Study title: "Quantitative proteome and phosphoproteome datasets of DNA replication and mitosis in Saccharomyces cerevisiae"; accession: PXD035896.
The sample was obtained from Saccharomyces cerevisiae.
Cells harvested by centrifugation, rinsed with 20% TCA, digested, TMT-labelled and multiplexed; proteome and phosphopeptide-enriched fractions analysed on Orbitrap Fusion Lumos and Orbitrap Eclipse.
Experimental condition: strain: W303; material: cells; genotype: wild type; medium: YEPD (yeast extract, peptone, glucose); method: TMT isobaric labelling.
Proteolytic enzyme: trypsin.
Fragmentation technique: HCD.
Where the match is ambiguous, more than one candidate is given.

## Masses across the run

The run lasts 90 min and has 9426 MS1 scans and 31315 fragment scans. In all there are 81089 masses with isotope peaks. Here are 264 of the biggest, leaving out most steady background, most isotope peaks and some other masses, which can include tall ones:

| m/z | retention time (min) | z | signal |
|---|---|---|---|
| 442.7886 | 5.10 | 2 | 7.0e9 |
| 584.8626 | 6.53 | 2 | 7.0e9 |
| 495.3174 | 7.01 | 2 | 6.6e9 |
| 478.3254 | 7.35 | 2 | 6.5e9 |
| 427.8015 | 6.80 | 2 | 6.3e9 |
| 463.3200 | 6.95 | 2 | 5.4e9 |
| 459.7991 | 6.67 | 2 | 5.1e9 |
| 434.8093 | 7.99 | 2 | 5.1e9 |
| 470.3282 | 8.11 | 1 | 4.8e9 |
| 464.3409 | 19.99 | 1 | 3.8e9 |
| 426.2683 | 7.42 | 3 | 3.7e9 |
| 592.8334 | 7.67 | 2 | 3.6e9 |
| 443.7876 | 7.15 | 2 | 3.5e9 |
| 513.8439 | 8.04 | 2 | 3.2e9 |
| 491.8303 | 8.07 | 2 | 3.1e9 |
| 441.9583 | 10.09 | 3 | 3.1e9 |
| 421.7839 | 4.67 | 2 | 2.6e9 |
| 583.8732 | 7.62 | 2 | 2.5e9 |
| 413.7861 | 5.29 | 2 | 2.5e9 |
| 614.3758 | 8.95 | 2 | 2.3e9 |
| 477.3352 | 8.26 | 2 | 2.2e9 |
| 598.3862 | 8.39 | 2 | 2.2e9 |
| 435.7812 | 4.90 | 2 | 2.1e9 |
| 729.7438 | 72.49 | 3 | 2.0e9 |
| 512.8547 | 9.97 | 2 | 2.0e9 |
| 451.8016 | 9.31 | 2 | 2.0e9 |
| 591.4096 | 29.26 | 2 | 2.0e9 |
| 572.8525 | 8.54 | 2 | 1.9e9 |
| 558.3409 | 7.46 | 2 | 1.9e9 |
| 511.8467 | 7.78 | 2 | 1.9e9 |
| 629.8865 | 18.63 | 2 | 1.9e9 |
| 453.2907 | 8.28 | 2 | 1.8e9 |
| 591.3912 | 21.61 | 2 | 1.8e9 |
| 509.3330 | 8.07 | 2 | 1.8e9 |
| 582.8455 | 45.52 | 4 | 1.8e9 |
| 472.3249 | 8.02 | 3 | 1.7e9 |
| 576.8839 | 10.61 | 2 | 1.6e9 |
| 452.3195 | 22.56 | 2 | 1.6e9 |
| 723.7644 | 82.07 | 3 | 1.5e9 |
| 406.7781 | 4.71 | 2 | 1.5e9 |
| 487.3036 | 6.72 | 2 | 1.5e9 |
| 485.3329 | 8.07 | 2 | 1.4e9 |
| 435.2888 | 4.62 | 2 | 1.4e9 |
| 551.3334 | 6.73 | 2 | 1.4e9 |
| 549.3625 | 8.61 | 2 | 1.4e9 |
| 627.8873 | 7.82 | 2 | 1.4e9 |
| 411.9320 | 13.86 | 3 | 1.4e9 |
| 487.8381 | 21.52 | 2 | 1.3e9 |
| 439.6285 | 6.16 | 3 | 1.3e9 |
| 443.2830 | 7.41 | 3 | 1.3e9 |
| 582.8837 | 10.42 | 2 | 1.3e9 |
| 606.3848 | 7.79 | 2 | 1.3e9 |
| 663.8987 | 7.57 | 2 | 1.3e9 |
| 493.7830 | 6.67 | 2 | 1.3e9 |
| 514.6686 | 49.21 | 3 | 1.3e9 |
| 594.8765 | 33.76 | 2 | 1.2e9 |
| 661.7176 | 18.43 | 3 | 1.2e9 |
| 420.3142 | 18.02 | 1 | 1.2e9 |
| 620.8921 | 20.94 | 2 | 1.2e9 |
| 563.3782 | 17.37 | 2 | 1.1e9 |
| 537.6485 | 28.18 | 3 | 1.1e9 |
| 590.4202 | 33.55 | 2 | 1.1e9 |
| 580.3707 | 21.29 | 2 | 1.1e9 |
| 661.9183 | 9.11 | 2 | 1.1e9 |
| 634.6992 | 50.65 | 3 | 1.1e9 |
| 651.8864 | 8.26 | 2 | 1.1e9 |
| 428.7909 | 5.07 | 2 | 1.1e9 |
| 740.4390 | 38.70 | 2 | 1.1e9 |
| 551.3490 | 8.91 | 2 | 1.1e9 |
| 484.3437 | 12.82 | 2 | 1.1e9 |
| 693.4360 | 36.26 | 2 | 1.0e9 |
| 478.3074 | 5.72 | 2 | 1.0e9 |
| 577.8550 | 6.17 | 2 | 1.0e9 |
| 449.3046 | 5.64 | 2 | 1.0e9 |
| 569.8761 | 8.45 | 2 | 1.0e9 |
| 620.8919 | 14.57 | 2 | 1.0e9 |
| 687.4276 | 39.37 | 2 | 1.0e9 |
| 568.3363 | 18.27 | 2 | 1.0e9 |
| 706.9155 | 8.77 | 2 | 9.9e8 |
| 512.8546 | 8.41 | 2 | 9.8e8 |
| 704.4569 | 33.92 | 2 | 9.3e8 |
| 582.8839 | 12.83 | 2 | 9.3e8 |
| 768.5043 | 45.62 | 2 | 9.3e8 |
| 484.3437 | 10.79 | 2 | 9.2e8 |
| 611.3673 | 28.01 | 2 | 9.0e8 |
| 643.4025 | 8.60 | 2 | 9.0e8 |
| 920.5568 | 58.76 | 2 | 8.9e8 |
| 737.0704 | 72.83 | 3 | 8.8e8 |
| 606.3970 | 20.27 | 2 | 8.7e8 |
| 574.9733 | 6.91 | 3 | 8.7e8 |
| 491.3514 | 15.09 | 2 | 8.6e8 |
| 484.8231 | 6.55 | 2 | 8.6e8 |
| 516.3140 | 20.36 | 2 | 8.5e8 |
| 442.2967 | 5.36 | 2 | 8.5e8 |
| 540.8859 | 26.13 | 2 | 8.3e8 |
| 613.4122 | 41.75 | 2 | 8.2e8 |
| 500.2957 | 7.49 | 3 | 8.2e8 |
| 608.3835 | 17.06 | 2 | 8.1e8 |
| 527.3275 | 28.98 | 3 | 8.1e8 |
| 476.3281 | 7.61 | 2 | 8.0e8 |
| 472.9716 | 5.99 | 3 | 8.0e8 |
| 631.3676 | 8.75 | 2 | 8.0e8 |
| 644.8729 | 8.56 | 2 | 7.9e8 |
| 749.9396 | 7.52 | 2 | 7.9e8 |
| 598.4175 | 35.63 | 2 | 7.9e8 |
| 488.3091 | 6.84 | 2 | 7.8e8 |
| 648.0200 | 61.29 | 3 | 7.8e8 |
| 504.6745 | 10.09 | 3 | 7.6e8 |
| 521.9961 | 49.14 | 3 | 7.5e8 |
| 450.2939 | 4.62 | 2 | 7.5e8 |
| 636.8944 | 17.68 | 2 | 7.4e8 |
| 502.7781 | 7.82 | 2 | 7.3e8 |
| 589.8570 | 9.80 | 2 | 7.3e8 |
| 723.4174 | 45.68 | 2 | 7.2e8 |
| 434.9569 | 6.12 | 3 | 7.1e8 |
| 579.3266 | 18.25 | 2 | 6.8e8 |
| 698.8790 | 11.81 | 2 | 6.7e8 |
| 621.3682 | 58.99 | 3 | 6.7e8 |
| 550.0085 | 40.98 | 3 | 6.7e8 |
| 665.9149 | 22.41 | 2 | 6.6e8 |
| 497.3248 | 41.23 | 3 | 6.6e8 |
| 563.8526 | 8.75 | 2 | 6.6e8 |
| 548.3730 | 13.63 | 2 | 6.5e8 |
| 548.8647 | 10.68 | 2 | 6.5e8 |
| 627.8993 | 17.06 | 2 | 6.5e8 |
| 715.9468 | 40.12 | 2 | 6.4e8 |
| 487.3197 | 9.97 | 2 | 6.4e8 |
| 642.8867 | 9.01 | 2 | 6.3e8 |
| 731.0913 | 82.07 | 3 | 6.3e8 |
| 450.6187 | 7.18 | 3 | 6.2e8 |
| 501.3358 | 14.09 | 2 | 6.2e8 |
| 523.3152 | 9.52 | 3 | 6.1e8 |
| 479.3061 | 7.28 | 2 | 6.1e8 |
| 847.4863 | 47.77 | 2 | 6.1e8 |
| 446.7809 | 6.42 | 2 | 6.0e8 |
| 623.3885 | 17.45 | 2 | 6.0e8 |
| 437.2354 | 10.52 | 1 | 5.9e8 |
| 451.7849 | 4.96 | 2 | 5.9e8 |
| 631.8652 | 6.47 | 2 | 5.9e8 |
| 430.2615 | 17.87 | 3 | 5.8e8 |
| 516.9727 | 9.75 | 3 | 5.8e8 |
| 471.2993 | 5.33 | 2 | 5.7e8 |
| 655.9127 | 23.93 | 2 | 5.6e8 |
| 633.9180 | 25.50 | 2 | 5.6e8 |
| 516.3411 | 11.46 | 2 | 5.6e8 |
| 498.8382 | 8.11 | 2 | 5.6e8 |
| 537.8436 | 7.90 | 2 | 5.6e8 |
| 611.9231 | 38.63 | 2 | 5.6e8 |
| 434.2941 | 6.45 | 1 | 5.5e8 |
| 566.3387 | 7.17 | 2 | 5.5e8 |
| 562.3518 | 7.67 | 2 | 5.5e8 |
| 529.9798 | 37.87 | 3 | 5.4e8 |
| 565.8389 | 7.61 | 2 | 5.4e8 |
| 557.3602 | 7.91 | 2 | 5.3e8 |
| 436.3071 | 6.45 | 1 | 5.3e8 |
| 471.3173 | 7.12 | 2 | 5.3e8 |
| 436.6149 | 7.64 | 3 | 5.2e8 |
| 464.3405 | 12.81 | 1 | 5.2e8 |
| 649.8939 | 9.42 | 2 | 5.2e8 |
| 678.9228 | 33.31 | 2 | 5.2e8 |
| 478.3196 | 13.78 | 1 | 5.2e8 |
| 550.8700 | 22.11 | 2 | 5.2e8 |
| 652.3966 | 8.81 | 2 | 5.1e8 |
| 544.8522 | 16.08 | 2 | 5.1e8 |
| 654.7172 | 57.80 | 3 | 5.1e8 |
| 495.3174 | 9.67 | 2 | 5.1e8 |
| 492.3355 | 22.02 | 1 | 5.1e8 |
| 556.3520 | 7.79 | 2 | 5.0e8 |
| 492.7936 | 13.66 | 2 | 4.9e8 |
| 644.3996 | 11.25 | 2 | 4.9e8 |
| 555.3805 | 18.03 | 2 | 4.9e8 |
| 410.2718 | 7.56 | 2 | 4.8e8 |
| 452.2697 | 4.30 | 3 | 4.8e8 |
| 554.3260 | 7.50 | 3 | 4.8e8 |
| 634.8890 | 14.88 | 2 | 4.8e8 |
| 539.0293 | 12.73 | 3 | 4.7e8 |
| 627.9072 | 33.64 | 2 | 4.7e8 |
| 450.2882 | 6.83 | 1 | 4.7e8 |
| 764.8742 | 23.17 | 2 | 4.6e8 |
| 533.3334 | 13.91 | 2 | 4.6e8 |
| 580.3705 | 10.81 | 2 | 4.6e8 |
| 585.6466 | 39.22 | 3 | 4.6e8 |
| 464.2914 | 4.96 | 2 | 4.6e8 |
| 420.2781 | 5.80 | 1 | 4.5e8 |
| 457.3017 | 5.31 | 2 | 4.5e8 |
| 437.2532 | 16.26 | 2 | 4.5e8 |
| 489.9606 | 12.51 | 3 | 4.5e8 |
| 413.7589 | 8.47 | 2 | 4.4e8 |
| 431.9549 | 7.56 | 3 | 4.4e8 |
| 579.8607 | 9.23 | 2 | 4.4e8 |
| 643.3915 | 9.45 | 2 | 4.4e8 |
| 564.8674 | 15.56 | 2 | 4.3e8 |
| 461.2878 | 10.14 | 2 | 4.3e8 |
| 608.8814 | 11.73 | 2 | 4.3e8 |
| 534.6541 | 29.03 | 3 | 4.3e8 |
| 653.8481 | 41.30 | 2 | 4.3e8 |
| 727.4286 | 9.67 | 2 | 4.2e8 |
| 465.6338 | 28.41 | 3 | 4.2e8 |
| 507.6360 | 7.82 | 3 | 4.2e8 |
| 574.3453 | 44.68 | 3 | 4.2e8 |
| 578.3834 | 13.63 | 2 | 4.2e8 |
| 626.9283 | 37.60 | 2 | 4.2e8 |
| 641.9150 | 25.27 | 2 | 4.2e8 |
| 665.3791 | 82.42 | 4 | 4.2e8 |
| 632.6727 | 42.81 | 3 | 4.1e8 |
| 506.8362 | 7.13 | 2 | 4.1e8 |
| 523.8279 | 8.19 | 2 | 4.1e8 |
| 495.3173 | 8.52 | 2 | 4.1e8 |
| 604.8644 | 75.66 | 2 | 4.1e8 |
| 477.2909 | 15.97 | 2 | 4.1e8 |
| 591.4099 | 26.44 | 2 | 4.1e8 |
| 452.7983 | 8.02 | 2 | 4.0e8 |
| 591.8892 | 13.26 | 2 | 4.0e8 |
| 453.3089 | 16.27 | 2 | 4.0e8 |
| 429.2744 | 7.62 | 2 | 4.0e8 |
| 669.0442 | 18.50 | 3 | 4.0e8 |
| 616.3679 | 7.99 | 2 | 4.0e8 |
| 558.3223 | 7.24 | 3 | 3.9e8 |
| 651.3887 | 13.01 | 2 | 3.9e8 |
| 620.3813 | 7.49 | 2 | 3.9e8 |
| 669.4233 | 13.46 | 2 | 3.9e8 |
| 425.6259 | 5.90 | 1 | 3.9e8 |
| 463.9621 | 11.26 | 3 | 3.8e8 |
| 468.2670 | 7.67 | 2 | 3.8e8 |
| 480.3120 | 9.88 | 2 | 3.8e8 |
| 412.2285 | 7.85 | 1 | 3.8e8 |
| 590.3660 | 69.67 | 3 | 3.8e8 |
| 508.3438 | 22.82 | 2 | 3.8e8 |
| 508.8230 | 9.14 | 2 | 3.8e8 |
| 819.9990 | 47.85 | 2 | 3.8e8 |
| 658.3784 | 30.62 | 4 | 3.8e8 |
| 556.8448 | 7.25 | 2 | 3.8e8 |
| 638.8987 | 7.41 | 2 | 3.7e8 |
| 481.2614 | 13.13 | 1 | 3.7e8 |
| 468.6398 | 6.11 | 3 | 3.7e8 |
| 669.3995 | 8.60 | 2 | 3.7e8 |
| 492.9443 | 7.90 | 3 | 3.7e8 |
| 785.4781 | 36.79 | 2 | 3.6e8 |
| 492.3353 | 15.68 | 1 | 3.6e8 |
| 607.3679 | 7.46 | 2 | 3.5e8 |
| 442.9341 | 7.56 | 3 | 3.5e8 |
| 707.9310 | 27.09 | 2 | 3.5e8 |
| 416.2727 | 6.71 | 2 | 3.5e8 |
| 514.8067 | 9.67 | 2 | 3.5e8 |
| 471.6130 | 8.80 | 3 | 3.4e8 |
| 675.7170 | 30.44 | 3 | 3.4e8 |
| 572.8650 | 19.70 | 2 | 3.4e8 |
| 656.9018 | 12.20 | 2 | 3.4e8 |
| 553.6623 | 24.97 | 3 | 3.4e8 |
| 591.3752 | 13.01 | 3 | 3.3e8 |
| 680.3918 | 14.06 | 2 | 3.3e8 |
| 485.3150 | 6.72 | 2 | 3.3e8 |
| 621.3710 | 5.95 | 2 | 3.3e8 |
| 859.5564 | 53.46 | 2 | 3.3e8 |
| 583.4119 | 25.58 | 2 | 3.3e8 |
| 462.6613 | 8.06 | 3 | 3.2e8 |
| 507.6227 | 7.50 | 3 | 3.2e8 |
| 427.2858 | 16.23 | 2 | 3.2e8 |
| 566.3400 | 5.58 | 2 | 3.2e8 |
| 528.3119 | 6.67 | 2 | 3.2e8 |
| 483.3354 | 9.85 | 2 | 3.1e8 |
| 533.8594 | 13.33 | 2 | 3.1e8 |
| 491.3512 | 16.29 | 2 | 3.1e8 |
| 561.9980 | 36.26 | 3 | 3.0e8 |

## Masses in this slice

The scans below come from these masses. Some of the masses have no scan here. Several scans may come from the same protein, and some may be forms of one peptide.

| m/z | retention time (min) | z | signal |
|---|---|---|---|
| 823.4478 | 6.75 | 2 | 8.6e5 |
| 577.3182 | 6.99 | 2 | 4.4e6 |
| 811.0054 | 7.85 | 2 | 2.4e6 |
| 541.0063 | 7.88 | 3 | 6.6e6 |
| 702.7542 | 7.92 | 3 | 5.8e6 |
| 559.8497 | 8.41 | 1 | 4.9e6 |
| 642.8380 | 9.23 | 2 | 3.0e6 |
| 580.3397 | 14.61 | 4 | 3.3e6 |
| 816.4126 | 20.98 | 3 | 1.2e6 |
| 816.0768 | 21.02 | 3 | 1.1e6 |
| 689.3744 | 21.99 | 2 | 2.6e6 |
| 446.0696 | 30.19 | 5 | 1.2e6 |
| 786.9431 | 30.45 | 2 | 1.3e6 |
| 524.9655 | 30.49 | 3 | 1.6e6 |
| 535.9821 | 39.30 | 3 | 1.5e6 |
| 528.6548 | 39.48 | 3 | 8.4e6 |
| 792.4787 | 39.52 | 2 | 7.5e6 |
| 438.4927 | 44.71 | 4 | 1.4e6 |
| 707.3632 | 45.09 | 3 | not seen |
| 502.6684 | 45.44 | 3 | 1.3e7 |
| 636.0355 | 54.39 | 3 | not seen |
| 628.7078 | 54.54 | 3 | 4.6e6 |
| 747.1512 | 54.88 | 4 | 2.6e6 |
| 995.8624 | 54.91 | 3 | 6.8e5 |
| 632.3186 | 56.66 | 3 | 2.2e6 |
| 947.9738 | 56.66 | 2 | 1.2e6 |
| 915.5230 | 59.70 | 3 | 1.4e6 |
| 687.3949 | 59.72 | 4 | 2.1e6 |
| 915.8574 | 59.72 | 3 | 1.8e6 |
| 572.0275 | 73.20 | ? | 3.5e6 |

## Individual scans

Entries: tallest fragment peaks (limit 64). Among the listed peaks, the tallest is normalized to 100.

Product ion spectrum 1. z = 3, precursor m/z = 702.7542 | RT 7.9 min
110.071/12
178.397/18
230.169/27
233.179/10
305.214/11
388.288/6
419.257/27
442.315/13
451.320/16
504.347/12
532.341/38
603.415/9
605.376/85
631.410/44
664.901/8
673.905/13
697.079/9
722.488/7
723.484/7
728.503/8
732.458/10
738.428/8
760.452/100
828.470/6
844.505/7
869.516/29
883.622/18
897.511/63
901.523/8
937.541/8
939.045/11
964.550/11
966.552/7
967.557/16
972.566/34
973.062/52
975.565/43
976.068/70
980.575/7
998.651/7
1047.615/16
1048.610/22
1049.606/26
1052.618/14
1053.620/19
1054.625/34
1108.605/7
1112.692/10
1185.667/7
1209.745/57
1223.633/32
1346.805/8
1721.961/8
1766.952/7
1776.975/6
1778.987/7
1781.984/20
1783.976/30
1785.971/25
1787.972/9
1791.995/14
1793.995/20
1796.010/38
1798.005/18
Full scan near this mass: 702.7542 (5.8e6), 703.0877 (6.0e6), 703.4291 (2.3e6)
Fragment ions: {"451.320": "y(1) +K[+304.2071]", "883.622": "y(2) +K[+304.2071]", "442.315": "y(2)²⁺", "998.651": "y(3) +D", "1112.692": "y(4) +N", "1209.745": "y(5) +P", "605.376": "y(5)²⁺", "1346.805": "y(6) +H", "673.905": "y(6)²⁺", "738.428": "y(7)²⁺ +E", "844.505": "y(9)²⁺ +LV", "419.257": "b(1) +[+304.2071]-N", "532.341": "b(2) +L", "631.410": "b(3) +V", "760.452": "b(4) +E", "897.511": "b(5) +H", "1108.605": "b(7) +PN", "1223.633": "b(8) +D", "828.470": "b(9)²⁺ +K[+304.2071]", "664.901": "y(6)-H2O²⁺", "504.347": "a(2)", "603.415": "a(3)", "732.458": "a(4)", "869.516": "a(5)", "697.079": "precursor-NH3³⁺", "110.071": "immonium H", "305.214": "intact tag"}
Ranking:
- [+304.2071]-NLVEHPNDK[+304.2071]K[+304.2071]: very strong

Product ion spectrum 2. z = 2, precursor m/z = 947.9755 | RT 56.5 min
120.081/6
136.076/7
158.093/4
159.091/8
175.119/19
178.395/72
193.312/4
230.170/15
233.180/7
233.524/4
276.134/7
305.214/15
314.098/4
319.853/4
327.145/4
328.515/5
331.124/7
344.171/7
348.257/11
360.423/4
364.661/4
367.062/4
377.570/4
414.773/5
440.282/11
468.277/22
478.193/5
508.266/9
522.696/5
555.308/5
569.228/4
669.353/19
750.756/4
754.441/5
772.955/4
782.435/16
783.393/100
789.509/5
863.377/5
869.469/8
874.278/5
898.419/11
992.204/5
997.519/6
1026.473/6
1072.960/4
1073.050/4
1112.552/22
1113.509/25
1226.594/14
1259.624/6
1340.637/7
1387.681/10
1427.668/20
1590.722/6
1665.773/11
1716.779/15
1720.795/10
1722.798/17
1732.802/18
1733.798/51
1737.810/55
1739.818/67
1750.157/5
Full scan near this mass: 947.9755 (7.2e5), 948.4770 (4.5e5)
Fragment ions: {"175.119": "y(1) +R", "508.266": "y(3) +FW", "783.393": "y(5) +FQ", "898.419": "y(6) +D", "1026.473": "y(7) +Q", "1113.509": "y(8) +S", "1226.594": "y(9) +I", "1340.637": "y(10) +N", "1427.668": "y(11) +S", "468.277": "b(1) +[+304.2071]-Y", "555.308": "b(2) +S", "669.353": "b(3) +N", "782.435": "b(4) +I", "869.469": "b(5) +S", "997.519": "b(6) +Q", "1112.552": "b(7) +D", "1259.624": "b(8) +F", "1387.681": "b(9) +Q", "158.093": "y(1)-NH3", "344.171": "y(2)-NH3", "440.282": "a(1)", "754.441": "a(4)", "276.134": "int. FQ", "331.124": "int. SQD", "478.193": "int. SQDF", "120.081": "immonium F", "136.076": "immonium Y", "159.091": "immonium W", "305.214": "intact tag"}
Ranking:
- [+304.2071]-YSNISQDFQFWR: very strong

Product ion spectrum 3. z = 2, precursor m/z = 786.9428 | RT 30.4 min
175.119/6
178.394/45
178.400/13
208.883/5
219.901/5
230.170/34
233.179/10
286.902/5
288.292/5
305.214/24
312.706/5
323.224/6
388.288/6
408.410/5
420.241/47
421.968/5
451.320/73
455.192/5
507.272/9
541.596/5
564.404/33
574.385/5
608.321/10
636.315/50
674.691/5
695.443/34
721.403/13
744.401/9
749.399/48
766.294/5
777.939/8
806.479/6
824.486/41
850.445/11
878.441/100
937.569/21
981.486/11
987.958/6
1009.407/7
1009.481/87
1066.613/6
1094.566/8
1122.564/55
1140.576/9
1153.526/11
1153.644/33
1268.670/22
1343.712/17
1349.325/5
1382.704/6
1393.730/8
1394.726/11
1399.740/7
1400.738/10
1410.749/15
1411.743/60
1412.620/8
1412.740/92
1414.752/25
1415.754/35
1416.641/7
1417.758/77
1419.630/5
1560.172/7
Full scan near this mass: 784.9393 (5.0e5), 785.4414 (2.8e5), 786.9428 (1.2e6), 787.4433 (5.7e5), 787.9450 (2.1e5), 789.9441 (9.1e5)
Fragment ions: {"451.320": "y(1) +K[+304.2071]", "564.404": "y(2) +L", "695.443": "y(3) +M", "824.486": "y(4) +E", "937.569": "y(5) +I", "1066.613": "y(6) +E", "1153.644": "y(7) +S", "420.241": "b(1) +[+304.2071]-D", "507.272": "b(2) +S", "636.315": "b(3) +E", "749.399": "b(4) +I", "878.441": "b(5) +E", "1009.481": "b(6) +M", "1122.564": "b(7) +L", "806.479": "y(4)-H2O", "608.321": "a(3)", "721.403": "a(4)", "850.445": "a(5)", "981.486": "a(6)", "1094.566": "a(7)", "777.939": "precursor-H2O²⁺", "305.214": "intact tag"}
Ranking:
- [+304.2071]-DSEIEMLK[+304.2071]: very strong

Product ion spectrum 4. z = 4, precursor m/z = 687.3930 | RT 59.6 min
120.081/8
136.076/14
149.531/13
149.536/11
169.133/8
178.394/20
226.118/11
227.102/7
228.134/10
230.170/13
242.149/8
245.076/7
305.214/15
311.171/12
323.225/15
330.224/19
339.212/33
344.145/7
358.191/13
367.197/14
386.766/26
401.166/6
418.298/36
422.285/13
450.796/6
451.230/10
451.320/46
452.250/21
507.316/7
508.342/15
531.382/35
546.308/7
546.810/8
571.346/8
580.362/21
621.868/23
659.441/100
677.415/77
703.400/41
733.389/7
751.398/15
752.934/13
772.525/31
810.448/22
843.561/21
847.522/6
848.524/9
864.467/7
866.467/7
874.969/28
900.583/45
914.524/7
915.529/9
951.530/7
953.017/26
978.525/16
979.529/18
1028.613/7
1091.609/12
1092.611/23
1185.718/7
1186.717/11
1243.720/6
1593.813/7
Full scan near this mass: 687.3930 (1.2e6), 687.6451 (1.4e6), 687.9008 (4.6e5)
Fragment ions: {"451.320": "y(1) +K[+304.2071]", "580.362": "y(2) +E", "677.415": "y(3) +P", "339.212": "y(3)²⁺", "847.522": "y(5) +GL", "1185.718": "y(9)", "452.250": "b(1) +[+304.2071]-M[+15.9949]", "751.398": "b(4) +PTT", "978.525": "b(6) +IN", "1091.609": "b(7) +I", "507.316": "y(7)-H2O²⁺", "733.389": "b(4)-H2O", "914.524": "b(6)-CH4SO", "226.118": "int. APG", "242.149": "int. GAL", "311.171": "int. PVN", "305.214": "intact tag", "848.524": "y(5) 13C", "915.529": "b(6)-CH4SO 13C", "979.529": "b(6) 13C", "1092.611": "b(7) 13C", "1186.717": "y(9) 13C"}
Ranking:
- [+304.2071]-M[+15.9949]PTTINIPVNSAPGALGLPEK[+304.2071] isolated at M+2: strong
- [+304.2071]-M[+15.9949]PTTINIPVN[+0.9840]SAPGALGLPEK[+304.2071] isolated at M+1: very weak
A deamidated peptide is hard to tell from a heavier isotope of the unmodified one.

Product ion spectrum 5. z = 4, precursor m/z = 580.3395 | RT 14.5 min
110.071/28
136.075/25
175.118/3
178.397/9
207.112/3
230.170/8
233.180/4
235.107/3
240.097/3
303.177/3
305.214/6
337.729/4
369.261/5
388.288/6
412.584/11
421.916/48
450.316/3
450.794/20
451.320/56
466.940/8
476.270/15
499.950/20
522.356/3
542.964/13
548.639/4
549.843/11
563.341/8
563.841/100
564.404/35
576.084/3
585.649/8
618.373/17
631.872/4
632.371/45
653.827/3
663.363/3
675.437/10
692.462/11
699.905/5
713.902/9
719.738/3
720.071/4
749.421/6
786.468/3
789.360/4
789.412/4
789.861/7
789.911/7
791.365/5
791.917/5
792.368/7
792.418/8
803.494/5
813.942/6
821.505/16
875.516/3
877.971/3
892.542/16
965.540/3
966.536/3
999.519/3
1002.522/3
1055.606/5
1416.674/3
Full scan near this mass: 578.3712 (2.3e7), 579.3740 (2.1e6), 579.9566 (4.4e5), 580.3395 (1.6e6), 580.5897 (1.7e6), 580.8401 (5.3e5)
Fragment ions: {"451.320": "y(1) +K[+304.2071]", "564.404": "y(2) +L", "692.462": "y(3) +Q", "821.505": "y(4) +E", "892.542": "y(5) +A", "1055.606": "y(6) +Y", "369.261": "b(1)²⁺ +[+304.2071]-K[+304.2071]", "450.794": "b(2)²⁺ +Y", "563.841": "b(4)²⁺ +PE", "632.371": "b(5)²⁺ +H", "421.916": "b(5)³⁺", "713.902": "b(6)²⁺ +Y", "476.270": "b(6)³⁺", "749.421": "b(7)²⁺ +A", "499.950": "b(7)³⁺", "813.942": "b(8)²⁺ +E", "542.964": "b(8)³⁺", "877.971": "b(9)²⁺ +Q", "585.649": "b(9)³⁺", "675.437": "y(3)-NH3", "803.494": "y(4)-H2O", "875.516": "y(5)-NH3", "576.084": "precursor-NH3⁴⁺", "207.112": "int. YA-CO", "235.107": "int. YA", "110.071": "immonium H", "136.075": "immonium Y", "305.214": "intact tag"}
Ranking:
- [+304.2071]-K[+304.2071]YPEHYAEQLK[+304.2071]: very strong

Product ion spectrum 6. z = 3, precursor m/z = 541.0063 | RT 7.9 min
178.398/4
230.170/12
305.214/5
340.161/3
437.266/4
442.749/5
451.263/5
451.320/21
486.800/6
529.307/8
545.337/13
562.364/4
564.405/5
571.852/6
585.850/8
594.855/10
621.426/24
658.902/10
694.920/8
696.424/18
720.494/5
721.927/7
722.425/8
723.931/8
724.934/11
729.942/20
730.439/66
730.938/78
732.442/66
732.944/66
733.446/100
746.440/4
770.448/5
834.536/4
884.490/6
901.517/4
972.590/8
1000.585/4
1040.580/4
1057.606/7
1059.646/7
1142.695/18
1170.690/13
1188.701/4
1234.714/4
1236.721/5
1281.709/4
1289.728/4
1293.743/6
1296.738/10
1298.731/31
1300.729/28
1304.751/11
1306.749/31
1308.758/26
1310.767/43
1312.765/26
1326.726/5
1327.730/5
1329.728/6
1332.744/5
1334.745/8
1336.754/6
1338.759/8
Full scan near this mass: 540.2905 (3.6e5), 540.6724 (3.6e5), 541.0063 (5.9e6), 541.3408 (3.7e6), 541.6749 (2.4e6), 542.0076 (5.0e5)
Fragment ions: {"451.320": "y(1) +K[+304.2071]", "564.405": "y(2) +I", "621.426": "y(3) +G", "720.494": "y(4) +V", "834.536": "y(5) +N", "1059.646": "y(7) +PQ", "562.364": "b(2) +[+304.2071]-TR", "901.517": "b(5) +PQN", "451.263": "b(5)²⁺", "1000.585": "b(6) +V", "1057.606": "b(7) +G", "529.307": "b(7)²⁺", "1170.690": "b(8) +I", "585.850": "b(8)²⁺", "545.337": "b(2)-NH3", "770.448": "b(4)-NH3", "884.490": "b(5)-NH3", "442.749": "b(5)-NH3²⁺", "1040.580": "b(7)-NH3", "972.590": "a(6)", "1142.695": "a(8)", "305.214": "intact tag"}
Ranking:
- [+304.2071]-TRPQNVGIK[+304.2071]: very strong

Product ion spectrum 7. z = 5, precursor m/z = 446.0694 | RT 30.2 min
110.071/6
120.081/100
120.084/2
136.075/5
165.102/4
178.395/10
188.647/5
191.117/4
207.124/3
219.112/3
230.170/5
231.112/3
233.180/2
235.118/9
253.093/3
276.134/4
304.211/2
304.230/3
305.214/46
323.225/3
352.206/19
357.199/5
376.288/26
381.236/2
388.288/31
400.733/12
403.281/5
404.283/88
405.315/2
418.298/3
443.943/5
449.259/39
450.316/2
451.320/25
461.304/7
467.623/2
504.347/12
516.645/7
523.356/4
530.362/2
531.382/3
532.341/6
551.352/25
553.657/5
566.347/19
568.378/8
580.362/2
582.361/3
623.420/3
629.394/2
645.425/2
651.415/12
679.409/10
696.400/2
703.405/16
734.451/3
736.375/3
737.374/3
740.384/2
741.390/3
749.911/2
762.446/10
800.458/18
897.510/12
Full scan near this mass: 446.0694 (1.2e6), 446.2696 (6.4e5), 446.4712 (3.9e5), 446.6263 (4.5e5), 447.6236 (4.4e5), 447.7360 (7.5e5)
Fragment ions: {"451.320": "y(1) +K[+304.2071]", "566.347": "y(2) +D", "703.405": "y(3) +H", "352.206": "y(3)²⁺", "800.458": "y(4) +P", "400.733": "y(4)²⁺", "449.259": "y(5)²⁺ +P", "443.943": "y(6)³⁺ +K[+304.2071]", "467.623": "y(7)³⁺ +A", "516.645": "y(8)³⁺ +F", "404.283": "b(1) +[+304.2071]-V", "551.352": "b(2) +F", "679.409": "b(3) +Q", "897.510": "b(5) +FA", "376.288": "a(1)", "523.356": "a(2)", "651.415": "a(3)", "191.117": "int. FA-CO", "207.124": "int. PH-CO", "219.112": "int. FA", "235.118": "int. PH", "253.093": "int. HD", "276.134": "int. FQ", "504.347": "int. AK[+304.2071]", "530.362": "int. K[+304.2071]P", "110.071": "immonium H", "120.081": "immonium F", "305.214": "intact tag"}
Ranking:
- [+304.2071]-VFQFAK[+304.2071]PPHDK[+304.2071]: very strong

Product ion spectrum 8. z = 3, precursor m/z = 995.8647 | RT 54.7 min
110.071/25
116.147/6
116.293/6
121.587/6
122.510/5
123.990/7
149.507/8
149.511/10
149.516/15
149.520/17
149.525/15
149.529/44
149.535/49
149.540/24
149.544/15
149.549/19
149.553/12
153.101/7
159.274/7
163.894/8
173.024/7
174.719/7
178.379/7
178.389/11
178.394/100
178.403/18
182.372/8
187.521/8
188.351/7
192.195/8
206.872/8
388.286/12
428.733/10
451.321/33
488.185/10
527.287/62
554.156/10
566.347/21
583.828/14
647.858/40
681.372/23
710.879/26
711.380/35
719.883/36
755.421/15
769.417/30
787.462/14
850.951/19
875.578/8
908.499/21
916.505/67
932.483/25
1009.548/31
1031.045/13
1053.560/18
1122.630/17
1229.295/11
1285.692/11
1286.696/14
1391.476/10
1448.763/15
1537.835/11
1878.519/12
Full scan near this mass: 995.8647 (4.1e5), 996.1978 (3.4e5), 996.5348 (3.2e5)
Fragment ions: {"451.321": "y(1) +K[+304.2071]", "566.347": "y(2) +D", "681.372": "y(3) +D", "908.499": "y(5) +NI", "1009.548": "y(6) +T", "1122.630": "y(7) +L", "1285.692": "y(8) +Y", "1448.763": "y(9) +Y", "787.462": "b(5)", "916.505": "b(6) +E", "1053.560": "b(7) +H", "527.287": "b(7)²⁺", "583.828": "b(8)²⁺ +L", "647.858": "b(9)²⁺ +Q", "719.883": "b(11)²⁺ +SG", "1537.835": "b(12) +V", "769.417": "b(12)²⁺", "850.951": "b(13)²⁺ +Y", "932.483": "b(14)²⁺ +Y", "710.879": "b(11)-H2O²⁺", "110.071": "immonium H", "711.380": "b(11)-H2O²⁺ 13C", "1286.696": "y(8) 13C"}
Ranking:
- [+304.2071]-PQGSIEHLQSGVYYLTNIDDK[+304.2071]: very strong

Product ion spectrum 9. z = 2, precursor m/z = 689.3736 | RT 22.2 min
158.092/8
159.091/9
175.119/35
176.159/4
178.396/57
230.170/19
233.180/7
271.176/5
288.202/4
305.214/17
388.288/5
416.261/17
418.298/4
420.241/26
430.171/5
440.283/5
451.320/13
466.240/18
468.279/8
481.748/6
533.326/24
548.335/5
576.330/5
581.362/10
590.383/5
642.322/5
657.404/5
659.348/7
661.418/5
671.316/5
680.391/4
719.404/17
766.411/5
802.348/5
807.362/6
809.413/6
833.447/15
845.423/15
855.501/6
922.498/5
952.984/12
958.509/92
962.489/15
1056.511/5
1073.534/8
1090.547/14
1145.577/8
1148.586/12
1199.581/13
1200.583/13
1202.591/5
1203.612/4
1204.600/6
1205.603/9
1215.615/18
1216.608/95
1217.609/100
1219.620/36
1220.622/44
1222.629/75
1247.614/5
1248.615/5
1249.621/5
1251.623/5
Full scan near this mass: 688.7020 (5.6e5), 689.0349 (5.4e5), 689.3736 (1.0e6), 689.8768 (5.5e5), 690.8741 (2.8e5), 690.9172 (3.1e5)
Fragment ions: {"175.119": "y(1) +R", "288.202": "y(2) +I", "416.261": "y(3) +Q", "659.348": "y(5) +NE", "845.423": "y(6) +W", "958.509": "y(7) +I", "420.241": "b(1) +[+304.2071]-D", "533.326": "b(2) +I", "719.404": "b(3) +W", "833.447": "b(4) +N", "962.489": "b(5) +E", "1090.547": "b(6) +Q", "158.092": "y(1)-NH3", "271.176": "y(2)-NH3", "642.322": "y(5)-NH3", "430.171": "int. WNE", "159.091": "immonium W", "305.214": "intact tag"}
Ranking:
- [+304.2071]-DIWNEQIR: very strong

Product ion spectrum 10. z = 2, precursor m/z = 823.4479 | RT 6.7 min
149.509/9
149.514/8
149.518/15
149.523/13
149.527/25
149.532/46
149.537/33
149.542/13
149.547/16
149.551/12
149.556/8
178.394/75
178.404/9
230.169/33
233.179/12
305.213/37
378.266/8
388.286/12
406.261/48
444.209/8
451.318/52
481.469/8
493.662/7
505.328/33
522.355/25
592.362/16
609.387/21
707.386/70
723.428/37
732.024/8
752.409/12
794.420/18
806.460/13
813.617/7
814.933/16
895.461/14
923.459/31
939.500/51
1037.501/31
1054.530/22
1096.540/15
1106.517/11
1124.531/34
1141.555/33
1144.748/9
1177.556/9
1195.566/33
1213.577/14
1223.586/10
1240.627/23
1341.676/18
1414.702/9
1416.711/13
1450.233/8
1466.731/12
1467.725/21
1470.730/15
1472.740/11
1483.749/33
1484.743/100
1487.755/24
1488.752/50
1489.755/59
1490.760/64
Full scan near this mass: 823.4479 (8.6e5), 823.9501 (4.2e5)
Fragment ions: {"451.318": "y(1) +K[+304.2071]", "522.355": "y(2) +A", "609.387": "y(3) +S", "723.428": "y(4) +N", "939.500": "y(6) +SE", "1054.530": "y(7) +D", "1141.555": "y(8) +S", "1240.627": "y(9) +V", "406.261": "b(1) +[+304.2071]-T", "505.328": "b(2) +V", "592.362": "b(3) +S", "707.386": "b(4) +D", "794.420": "b(5) +S", "923.459": "b(6) +E", "1037.501": "b(7) +N", "1124.531": "b(8) +S", "1195.566": "b(9) +A", "1106.517": "b(8)-H2O", "1177.556": "b(9)-H2O", "378.266": "a(1)", "895.461": "a(6)", "1096.540": "a(8)", "814.933": "precursor-NH3²⁺", "305.213": "intact tag"}
Ranking:
- [+304.2071]-TVSDSENSAK[+304.2071]: very strong

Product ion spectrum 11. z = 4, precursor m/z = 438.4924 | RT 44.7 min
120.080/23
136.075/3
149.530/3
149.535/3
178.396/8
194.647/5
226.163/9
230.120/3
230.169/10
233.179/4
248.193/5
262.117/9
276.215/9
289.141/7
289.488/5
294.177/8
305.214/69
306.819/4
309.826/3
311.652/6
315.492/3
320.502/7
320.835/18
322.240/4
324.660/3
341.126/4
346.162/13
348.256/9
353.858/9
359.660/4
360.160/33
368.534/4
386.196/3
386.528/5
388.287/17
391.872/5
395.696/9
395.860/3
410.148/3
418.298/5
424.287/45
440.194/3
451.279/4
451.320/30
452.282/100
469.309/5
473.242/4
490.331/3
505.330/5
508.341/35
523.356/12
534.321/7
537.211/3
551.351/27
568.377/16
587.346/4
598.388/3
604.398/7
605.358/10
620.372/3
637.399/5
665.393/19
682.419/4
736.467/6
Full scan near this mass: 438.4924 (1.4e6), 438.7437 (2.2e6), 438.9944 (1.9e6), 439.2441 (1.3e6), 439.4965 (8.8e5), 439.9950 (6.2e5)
Fragment ions: no ion series assigned
Ranking: none found

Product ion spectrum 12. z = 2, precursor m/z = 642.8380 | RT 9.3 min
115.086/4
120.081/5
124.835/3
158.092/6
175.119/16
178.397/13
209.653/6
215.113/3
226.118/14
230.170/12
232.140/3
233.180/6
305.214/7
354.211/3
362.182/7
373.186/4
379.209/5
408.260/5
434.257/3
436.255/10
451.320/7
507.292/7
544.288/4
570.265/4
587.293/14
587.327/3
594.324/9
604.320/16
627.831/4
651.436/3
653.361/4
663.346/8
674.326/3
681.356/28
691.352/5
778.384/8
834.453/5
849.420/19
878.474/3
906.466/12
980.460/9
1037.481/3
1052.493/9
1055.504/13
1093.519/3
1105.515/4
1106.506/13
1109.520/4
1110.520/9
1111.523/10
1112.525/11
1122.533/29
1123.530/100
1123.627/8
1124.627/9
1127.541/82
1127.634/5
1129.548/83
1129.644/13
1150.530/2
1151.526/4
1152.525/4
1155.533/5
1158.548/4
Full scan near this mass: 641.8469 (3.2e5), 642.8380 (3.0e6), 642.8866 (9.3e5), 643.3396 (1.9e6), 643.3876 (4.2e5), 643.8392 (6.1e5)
Fragment ions: {"175.119": "y(1) +R", "232.140": "y(2) +G", "379.209": "y(3) +F", "604.320": "y(5) +PQ", "691.352": "y(6) +S", "778.384": "y(7) +S", "849.420": "y(8) +A", "436.255": "b(1) +[+304.2071]-M", "507.292": "b(2) +A", "594.324": "b(3) +S", "681.356": "b(4) +S", "906.466": "b(6) +PQ", "158.092": "y(1)-NH3", "215.113": "y(2)-NH3", "362.182": "y(3)-NH3", "587.293": "y(5)-NH3", "674.326": "y(6)-NH3", "663.346": "b(4)-H2O", "408.260": "a(1)", "653.361": "a(4)", "878.474": "a(6)", "373.186": "int. PQF", "120.081": "immonium F", "305.214": "intact tag"}
Ranking:
- [+304.2071]-MASSPQFGR: very strong

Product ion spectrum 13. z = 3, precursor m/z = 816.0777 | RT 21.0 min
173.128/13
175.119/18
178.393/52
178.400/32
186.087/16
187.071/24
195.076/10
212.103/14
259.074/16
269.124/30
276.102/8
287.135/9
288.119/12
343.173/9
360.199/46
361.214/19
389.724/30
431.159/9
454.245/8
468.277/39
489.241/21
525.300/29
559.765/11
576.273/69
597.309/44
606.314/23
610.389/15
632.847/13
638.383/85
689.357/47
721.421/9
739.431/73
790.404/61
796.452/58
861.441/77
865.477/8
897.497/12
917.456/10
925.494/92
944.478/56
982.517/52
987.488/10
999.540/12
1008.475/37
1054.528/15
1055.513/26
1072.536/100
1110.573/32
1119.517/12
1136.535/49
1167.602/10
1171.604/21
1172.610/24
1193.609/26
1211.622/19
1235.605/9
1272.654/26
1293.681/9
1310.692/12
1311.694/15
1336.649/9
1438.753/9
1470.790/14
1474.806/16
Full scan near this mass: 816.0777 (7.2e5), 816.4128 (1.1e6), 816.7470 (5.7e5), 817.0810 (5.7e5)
Fragment ions: {"175.119": "y(1) +R", "360.199": "y(3) +GQ", "489.241": "y(4) +E", "576.273": "y(5) +S", "689.357": "y(6) +L", "790.404": "y(7) +T", "861.441": "y(8) +A", "1008.475": "y(9) +M[+15.9949]", "1136.535": "y(10) +Q", "1235.605": "y(11) +V", "1336.649": "y(12) +T", "468.277": "b(1) +[+304.2071]-Y", "525.300": "b(2) +G", "638.383": "b(3) +L", "739.431": "b(4) +T", "796.452": "b(5) +G", "925.494": "b(6) +E", "982.517": "b(7) +G", "1110.573": "b(8) +Q", "1211.622": "b(9) +T", "1310.692": "b(10) +V", "1438.753": "b(11) +Q", "343.173": "y(3)-NH3", "944.478": "y(9)-CH4SO", "1072.536": "y(10)-CH4SO", "1119.517": "y(10)-NH3", "559.765": "y(10)-H2O²⁺", "1171.604": "y(11)-CH4SO", "1272.654": "y(12)-CH4SO", "721.421": "b(4)-H2O", "1193.609": "b(9)-H2O", "610.389": "a(3)", "897.497": "a(6)", "186.087": "int. GQ", "187.071": "int. GE", "269.124": "int. GQT-H2O", "276.102": "int. QM[+15.9949]", "287.135": "int. GQT", "288.119": "int. TGE", "1172.610": "y(11)-CH4SO 13C", "1311.694": "b(10) 13C"}
Ranking:
- [+304.2071]-YGLTGEGQTVQM[+15.9949]ATLSEGQR: very strong

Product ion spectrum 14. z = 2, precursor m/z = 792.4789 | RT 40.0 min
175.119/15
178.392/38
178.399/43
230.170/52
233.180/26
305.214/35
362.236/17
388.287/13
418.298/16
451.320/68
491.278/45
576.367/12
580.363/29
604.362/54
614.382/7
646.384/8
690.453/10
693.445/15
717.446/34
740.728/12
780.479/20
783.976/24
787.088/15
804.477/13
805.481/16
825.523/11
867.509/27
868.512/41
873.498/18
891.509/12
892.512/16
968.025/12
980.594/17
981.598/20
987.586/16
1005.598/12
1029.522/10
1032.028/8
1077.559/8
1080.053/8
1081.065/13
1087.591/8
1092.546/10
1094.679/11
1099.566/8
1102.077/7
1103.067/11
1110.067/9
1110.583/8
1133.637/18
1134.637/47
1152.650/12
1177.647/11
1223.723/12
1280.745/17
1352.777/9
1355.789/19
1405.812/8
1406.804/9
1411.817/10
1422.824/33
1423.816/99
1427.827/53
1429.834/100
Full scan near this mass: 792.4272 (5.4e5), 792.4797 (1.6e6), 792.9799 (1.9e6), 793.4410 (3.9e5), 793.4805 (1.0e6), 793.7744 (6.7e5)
Fragment ions: {"451.320": "y(1) +K[+304.2071]", "580.363": "y(2) +E", "693.445": "y(3) +L", "780.479": "y(4) +S", "867.509": "y(5) +S", "980.594": "y(6) +L", "362.236": "b(1) +[+304.2071]-G", "491.278": "b(2) +E", "604.362": "b(3) +L", "717.446": "b(4) +L", "804.477": "b(5) +S", "891.509": "b(6) +S", "1133.637": "b(8) +LE", "873.498": "b(6)-H2O", "576.367": "a(3)", "305.214": "intact tag", "981.598": "y(6) 13C"}
Ranking:
- [+304.2071]-GELLSSLEK[+304.2071]: very strong

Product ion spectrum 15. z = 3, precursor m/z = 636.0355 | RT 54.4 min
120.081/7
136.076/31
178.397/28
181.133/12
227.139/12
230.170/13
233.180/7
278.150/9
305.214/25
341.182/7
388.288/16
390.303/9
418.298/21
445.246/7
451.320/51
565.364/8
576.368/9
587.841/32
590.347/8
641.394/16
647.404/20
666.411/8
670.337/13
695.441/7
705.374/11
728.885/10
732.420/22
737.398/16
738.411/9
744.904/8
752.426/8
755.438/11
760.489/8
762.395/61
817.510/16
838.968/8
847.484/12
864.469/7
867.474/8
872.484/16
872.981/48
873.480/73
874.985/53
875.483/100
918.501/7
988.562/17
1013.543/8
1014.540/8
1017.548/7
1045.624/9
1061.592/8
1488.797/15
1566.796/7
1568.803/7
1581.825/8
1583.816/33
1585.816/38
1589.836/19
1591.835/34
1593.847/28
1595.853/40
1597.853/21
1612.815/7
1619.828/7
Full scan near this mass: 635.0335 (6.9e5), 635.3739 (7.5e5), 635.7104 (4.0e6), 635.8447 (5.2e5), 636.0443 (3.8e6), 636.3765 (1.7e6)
Fragment ions: no ion series assigned
Ranking: unknown

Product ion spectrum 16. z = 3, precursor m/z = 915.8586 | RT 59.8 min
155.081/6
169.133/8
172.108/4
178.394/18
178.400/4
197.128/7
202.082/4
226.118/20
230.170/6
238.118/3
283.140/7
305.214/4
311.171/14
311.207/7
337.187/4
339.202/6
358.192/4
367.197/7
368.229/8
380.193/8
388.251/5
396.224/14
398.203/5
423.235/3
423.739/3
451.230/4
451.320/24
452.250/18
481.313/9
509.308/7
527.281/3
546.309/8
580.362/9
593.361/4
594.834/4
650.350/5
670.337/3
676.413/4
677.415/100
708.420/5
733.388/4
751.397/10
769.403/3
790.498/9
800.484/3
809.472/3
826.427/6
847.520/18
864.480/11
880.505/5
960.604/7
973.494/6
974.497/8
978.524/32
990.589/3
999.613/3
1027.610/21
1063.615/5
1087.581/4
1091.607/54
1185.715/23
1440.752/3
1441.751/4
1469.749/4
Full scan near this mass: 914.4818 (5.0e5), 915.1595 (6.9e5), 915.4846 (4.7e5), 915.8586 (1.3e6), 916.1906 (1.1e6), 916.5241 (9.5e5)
Fragment ions: {"451.320": "y(1) +K[+304.2071]", "580.362": "y(2) +E", "677.415": "y(3) +P", "790.498": "y(4) +L", "847.520": "y(5) +G", "960.604": "y(6) +L", "1185.715": "y(9) +PGA", "593.361": "y(9)²⁺", "452.250": "b(1) +[+304.2071]-M[+15.9949]", "650.350": "b(3) +PT", "751.397": "b(4) +T", "864.480": "b(5) +I", "978.524": "b(6) +N", "1091.607": "b(7) +I", "733.388": "b(4)-H2O", "800.484": "b(5)-CH4SO", "1027.610": "b(7)-CH4SO", "1063.615": "a(7)", "155.081": "int. PG", "169.133": "int. PV-CO", "197.128": "int. PV", "202.082": "int. NS", "226.118": "int. APG", "311.171": "int. PVN", "339.202": "int. PGAL", "396.224": "int. PGALG", "398.203": "int. PVNS", "509.308": "int. PGALGL", "527.281": "int. PTTIN", "305.214": "intact tag"}
Ranking:
- [+304.2071]-M[+15.9949]PTTINIPVNSAPGALGLPEK[+304.2071] isolated at M+1: very strong

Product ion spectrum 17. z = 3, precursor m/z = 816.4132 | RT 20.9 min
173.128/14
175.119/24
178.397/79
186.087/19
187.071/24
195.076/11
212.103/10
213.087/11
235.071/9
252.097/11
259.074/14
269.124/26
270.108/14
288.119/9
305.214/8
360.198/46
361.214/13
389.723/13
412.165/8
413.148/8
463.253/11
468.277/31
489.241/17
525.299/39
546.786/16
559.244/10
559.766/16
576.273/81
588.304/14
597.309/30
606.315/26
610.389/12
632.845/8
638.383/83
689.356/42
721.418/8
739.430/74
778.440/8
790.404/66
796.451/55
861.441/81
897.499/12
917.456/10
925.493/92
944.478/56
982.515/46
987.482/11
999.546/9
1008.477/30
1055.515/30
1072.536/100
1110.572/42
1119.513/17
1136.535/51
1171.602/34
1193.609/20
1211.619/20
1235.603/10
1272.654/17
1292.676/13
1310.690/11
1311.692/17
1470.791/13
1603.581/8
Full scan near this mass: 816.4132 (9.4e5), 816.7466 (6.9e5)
Fragment ions: {"175.119": "y(1) +R", "360.198": "y(3) +GQ", "489.241": "y(4) +E", "576.273": "y(5) +S", "689.356": "y(6) +L", "790.404": "y(7) +T", "861.441": "y(8) +A", "1008.477": "y(9) +M[+15.9949]", "1136.535": "y(10) +Q", "1235.603": "y(11) +V", "468.277": "b(1) +[+304.2071]-Y", "525.299": "b(2) +G", "638.383": "b(3) +L", "739.430": "b(4) +T", "796.451": "b(5) +G", "925.493": "b(6) +E", "982.515": "b(7) +G", "1110.572": "b(8) +Q", "1211.619": "b(9) +T", "1310.690": "b(10) +V", "559.244": "y(5)-NH3", "944.478": "y(9)-CH4SO", "1072.536": "y(10)-CH4SO", "1119.513": "y(10)-NH3", "559.766": "y(10)-H2O²⁺", "1171.602": "y(11)-CH4SO", "1272.654": "y(12)-CH4SO", "721.418": "b(4)-H2O", "778.440": "b(5)-H2O", "1193.609": "b(9)-H2O", "1292.676": "b(10)-H2O", "610.389": "a(3)", "897.499": "a(6)", "186.087": "int. GQ", "187.071": "int. GE", "270.108": "int. TGE-H2O", "288.119": "int. TGE", "305.214": "intact tag", "1311.692": "b(10) 13C"}
Ranking:
- [+304.2071]-YGLTGEGQTVQM[+15.9949]ATLSEGQR isolated at M+1: very strong

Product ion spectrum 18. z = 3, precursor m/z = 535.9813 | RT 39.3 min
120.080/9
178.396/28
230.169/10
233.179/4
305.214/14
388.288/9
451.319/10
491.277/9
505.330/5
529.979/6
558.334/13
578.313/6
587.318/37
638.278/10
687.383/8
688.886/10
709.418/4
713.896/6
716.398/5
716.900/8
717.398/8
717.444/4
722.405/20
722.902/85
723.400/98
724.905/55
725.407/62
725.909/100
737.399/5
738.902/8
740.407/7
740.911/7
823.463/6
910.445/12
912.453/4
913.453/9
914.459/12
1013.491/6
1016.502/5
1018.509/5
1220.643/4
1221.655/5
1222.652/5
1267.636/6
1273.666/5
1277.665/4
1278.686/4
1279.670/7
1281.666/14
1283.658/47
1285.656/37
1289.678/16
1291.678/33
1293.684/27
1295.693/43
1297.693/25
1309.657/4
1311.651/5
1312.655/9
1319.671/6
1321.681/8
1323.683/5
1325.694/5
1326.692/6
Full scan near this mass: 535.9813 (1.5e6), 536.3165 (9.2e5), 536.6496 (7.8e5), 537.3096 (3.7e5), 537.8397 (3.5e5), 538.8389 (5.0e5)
Fragment ions: no ion series assigned
Ranking: unidentified

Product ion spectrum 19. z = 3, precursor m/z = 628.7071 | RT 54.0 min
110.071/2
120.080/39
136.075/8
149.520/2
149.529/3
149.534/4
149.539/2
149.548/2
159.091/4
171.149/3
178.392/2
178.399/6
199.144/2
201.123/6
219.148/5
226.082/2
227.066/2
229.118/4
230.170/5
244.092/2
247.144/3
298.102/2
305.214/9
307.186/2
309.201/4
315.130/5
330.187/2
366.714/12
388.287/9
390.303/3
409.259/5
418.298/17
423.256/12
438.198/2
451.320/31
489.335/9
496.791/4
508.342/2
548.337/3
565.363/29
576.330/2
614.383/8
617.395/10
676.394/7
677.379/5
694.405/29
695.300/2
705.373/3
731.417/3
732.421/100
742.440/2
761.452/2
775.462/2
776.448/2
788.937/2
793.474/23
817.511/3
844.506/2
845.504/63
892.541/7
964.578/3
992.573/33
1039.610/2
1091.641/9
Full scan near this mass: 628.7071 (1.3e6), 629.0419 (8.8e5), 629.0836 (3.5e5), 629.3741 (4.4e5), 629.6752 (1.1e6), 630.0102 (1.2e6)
Fragment ions: {"451.320": "y(1) +K[+304.2071]", "565.363": "y(2) +N", "694.405": "y(3) +E", "793.474": "y(4) +V", "892.541": "y(5) +V", "1039.610": "y(6) +F", "418.298": "b(1) +[+304.2071]-I", "489.335": "b(2) +A", "617.395": "b(3) +Q", "732.421": "b(4) +D", "845.504": "b(5) +I", "992.573": "b(6) +F", "1091.641": "b(7) +V", "548.337": "y(2)-NH3", "676.394": "y(3)-H2O", "677.379": "y(3)-NH3", "775.462": "y(4)-H2O", "776.448": "y(4)-NH3", "390.303": "a(1)", "817.511": "a(5)", "964.578": "a(6)", "171.149": "int. VV-CO", "199.144": "int. VV", "201.123": "int. DI-CO", "219.148": "int. FV-CO", "229.118": "int. DI", "244.092": "int. QD", "247.144": "int. FV", "315.130": "int. AQD", "120.080": "immonium F", "305.214": "intact tag"}
Ranking:
- [+304.2071]-IAQDIFVVENK[+304.2071]: very strong

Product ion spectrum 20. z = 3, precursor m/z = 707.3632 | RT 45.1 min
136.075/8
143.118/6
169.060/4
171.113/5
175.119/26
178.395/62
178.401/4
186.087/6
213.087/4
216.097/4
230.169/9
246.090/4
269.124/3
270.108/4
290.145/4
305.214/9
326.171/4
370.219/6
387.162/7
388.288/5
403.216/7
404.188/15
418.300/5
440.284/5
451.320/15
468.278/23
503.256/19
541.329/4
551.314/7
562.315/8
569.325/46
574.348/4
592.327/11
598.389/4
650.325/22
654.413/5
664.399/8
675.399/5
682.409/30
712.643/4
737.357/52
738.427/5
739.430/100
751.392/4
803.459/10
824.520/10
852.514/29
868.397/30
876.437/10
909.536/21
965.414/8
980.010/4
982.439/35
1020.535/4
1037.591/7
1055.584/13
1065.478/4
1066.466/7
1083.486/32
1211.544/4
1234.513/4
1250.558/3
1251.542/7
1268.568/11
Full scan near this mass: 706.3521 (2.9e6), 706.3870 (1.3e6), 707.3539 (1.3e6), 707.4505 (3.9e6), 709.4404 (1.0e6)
Fragment ions: {"175.119": "y(1) +R", "290.145": "y(2) +D", "404.188": "y(3) +N", "503.256": "y(4) +V", "650.325": "y(5) +F", "737.357": "y(6) +S", "868.397": "y(7) +M", "982.439": "y(8) +N", "1083.486": "y(9) +T", "1211.544": "y(10) +Q", "1268.568": "y(11) +G", "468.278": "b(1) +[+304.2071]-Y", "569.325": "b(2) +T", "682.409": "b(3) +I", "739.430": "b(4) +G", "852.514": "b(5) +L", "909.536": "b(6) +G", "1037.591": "b(7) +Q", "387.162": "y(3)-NH3", "965.414": "y(8)-NH3", "1065.478": "y(9)-H2O", "1066.466": "y(9)-NH3", "1250.558": "y(11)-H2O", "1251.542": "y(11)-NH3", "551.314": "b(2)-H2O", "664.399": "b(3)-H2O", "440.284": "a(1)", "541.329": "a(2)", "654.413": "a(3)", "824.520": "a(5)", "143.118": "int. IG-CO", "171.113": "int. IG", "186.087": "int. GQ", "216.097": "int. TN", "246.090": "int. NM", "136.075": "immonium Y", "305.214": "intact tag"}
Ranking:
- [+304.2071]-YTIGLGQTNMSFVNDR: very strong

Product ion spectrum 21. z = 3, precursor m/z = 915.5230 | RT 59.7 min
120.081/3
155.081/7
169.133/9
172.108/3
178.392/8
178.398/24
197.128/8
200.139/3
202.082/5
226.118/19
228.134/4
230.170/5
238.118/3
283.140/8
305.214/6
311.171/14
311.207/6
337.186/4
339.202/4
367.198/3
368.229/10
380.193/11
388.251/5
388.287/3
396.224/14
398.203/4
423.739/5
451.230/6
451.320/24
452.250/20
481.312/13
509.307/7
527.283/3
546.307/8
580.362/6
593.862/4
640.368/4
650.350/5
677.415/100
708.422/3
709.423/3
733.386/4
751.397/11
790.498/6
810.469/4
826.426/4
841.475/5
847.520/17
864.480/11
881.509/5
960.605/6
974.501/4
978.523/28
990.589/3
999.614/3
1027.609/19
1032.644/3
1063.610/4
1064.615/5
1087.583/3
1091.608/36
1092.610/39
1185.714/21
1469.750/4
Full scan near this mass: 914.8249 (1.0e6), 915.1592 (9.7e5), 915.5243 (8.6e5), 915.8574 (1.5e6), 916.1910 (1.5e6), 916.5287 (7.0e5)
Fragment ions: {"451.320": "y(1) +K[+304.2071]", "580.362": "y(2) +E", "677.415": "y(3) +P", "790.498": "y(4) +L", "847.520": "y(5) +G", "960.605": "y(6) +L", "1185.714": "y(9) +PGA", "452.250": "b(1) +[+304.2071]-M[+15.9949]", "650.350": "b(3) +PT", "751.397": "b(4) +T", "864.480": "b(5) +I", "978.523": "b(6) +N", "1091.608": "b(7) +I", "733.386": "b(4)-H2O", "1027.609": "b(7)-CH4SO", "1063.610": "a(7)", "155.081": "int. PG", "169.133": "int. PV-CO", "197.128": "int. PV", "200.139": "int. IN-CO", "202.082": "int. NS", "226.118": "int. APG", "228.134": "int. IN", "311.171": "int. PVN", "339.202": "int. PGAL", "396.224": "int. PGALG", "398.203": "int. PVNS", "509.307": "int. PGALGL", "527.283": "int. PTTIN", "640.368": "int. PTTINI", "305.214": "intact tag", "1064.615": "a(7) 13C", "1092.610": "b(7) 13C"}
Ranking:
- [+304.2071]-M[+15.9949]PTTINIPVNSAPGALGLPEK[+304.2071]: very strong

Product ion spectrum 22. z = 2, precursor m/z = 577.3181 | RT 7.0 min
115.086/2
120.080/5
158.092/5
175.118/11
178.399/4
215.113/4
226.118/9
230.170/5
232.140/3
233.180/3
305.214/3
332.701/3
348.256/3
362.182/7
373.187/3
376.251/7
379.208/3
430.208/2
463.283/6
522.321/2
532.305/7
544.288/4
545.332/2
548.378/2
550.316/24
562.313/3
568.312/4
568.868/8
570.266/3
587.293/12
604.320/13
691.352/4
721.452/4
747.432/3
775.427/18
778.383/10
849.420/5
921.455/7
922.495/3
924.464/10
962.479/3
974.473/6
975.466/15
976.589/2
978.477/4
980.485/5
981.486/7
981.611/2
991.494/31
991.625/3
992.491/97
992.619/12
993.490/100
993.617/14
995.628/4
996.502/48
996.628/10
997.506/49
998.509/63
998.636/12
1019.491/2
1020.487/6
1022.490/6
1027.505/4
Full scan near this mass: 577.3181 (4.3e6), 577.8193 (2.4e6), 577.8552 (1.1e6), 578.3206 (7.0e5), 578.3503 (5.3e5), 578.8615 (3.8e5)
Compared with scan 12, the neutral mass is about 131.04 Da lighter. Recurring here: scan 12's y(1), y(2), y(3), y(5), y(6) and y(7). Moved by the same mass: that scan's b(2) to 376.251 (b(1) here), b(3) to 463.283 (b(2) here), b(4) to 550.316 (b(3) here), b(6) to 775.427 (b(5) here).
Fragment ions: {"175.118": "y(1) +R", "232.140": "y(2) +G", "379.208": "y(3) +F", "604.320": "y(5) +PQ", "691.352": "y(6) +S", "778.383": "y(7) +S", "376.251": "b(1) +[+304.2071]-A", "463.283": "b(2) +S", "550.316": "b(3) +S", "775.427": "b(5) +PQ", "922.495": "b(6) +F", "158.092": "y(1)-NH3", "215.113": "y(2)-NH3", "362.182": "y(3)-NH3", "587.293": "y(5)-NH3", "532.305": "b(3)-H2O", "348.256": "a(1)", "522.321": "a(3)", "747.432": "a(5)", "568.312": "precursor-H2O²⁺", "373.187": "int. PQF", "430.208": "int. PQFG", "120.080": "immonium F", "305.214": "intact tag"}
Ranking:
- [+304.2071]-ASSPQFGR: very strong

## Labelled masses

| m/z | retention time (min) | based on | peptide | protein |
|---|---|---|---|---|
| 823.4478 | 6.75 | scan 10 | [+304.2071]-TVSDSENSAK[+304.2071] | MIA40 |
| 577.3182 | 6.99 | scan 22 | [+304.2071]-ASSPQFGR | MIA40 |
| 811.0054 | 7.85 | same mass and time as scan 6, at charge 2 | [+304.2071]-TRPQNVGIK[+304.2071] | ERG13 |
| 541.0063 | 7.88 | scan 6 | [+304.2071]-TRPQNVGIK[+304.2071] | ERG13 |
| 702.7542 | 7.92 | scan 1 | [+304.2071]-NLVEHPNDK[+304.2071]K[+304.2071] | RDL2 |
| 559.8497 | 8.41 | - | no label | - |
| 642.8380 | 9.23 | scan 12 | [+304.2071]-MASSPQFGR | MIA40 |
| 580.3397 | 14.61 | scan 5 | [+304.2071]-K[+304.2071]YPEHYAEQLK[+304.2071] | MIA40 |
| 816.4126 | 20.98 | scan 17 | [+304.2071]-YGLTGEGQTVQM[+15.9949]ATLSEGQR isolated at M+1 | ARB1 |
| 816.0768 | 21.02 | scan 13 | [+304.2071]-YGLTGEGQTVQM[+15.9949]ATLSEGQR | ARB1 |
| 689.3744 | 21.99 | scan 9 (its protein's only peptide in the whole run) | [+304.2071]-DIWNEQIR | MIC12 (rests on one peptide) |
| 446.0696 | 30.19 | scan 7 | [+304.2071]-VFQFAK[+304.2071]PPHDK[+304.2071] | RDL2 |
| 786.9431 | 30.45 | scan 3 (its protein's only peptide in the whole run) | [+304.2071]-DSEIEMLK[+304.2071] | YMR124W (rests on one peptide) |
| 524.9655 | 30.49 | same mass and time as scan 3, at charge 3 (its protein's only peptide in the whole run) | [+304.2071]-DSEIEMLK[+304.2071] | YMR124W (rests on one peptide) |
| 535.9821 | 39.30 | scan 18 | no label | - |
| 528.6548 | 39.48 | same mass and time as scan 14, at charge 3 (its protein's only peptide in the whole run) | [+304.2071]-GELLSSLEK[+304.2071] | YKL033W-A (rests on one peptide) |
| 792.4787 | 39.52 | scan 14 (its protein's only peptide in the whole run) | [+304.2071]-GELLSSLEK[+304.2071] | YKL033W-A (rests on one peptide) |
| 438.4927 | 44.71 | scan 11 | no label | - |
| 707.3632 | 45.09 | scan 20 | [+304.2071]-YTIGLGQTNMSFVNDR | ERG13 |
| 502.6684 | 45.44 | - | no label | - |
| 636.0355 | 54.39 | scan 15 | no label | - |
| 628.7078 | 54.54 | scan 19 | [+304.2071]-IAQDIFVVENK[+304.2071] | ARB1 |
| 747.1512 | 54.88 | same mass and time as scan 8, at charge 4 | [+304.2071]-PQGSIEHLQSGVYYLTNIDDK[+304.2071] | ERG13 |
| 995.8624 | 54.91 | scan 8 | [+304.2071]-PQGSIEHLQSGVYYLTNIDDK[+304.2071] | ERG13 |
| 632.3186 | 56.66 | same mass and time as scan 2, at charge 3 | [+304.2071]-YSNISQDFQFWR | ARB1 |
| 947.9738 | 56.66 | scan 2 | [+304.2071]-YSNISQDFQFWR | ARB1 |
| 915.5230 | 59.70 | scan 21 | [+304.2071]-M[+15.9949]PTTINIPVNSAPGALGLPEK[+304.2071] | RDL2 |
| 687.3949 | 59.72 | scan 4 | [+304.2071]-M[+15.9949]PTTINIPVNSAPGALGLPEK[+304.2071] isolated at M+2 | RDL2 |
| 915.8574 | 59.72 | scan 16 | [+304.2071]-M[+15.9949]PTTINIPVNSAPGALGLPEK[+304.2071] isolated at M+1 | RDL2 |
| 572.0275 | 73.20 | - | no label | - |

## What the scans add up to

- Scans 1, 4, 7, 16 and 21: 3 peptides of Thiosulfate sulfurtransferase RDL2, mitochondrial (RDL2, Q08742). These scans cover residues 40-49, 65-85 and 90-100 of its 149 residues.
- Scans 2, 13, 17 and 19: 3 peptides of ABC transporter ATP-binding protein ARB1 (ARB1, P40024). These scans cover residues 485-496, 502-521 and 578-588 of its 610 residues.
- Scans 5, 10, 12 and 22: 4 peptides of Mitochondrial intermembrane space import and assembly protein 40 (MIA40, P36046). These scans cover residues 32-40, 243-252 and 343-353 of its 403 residues.
- Scans 6, 8 and 20: 3 peptides of Hydroxymethylglutaryl-CoA synthase (ERG13, P54839). These scans cover residues 44-52, 79-94 and 462-482 of its 491 residues.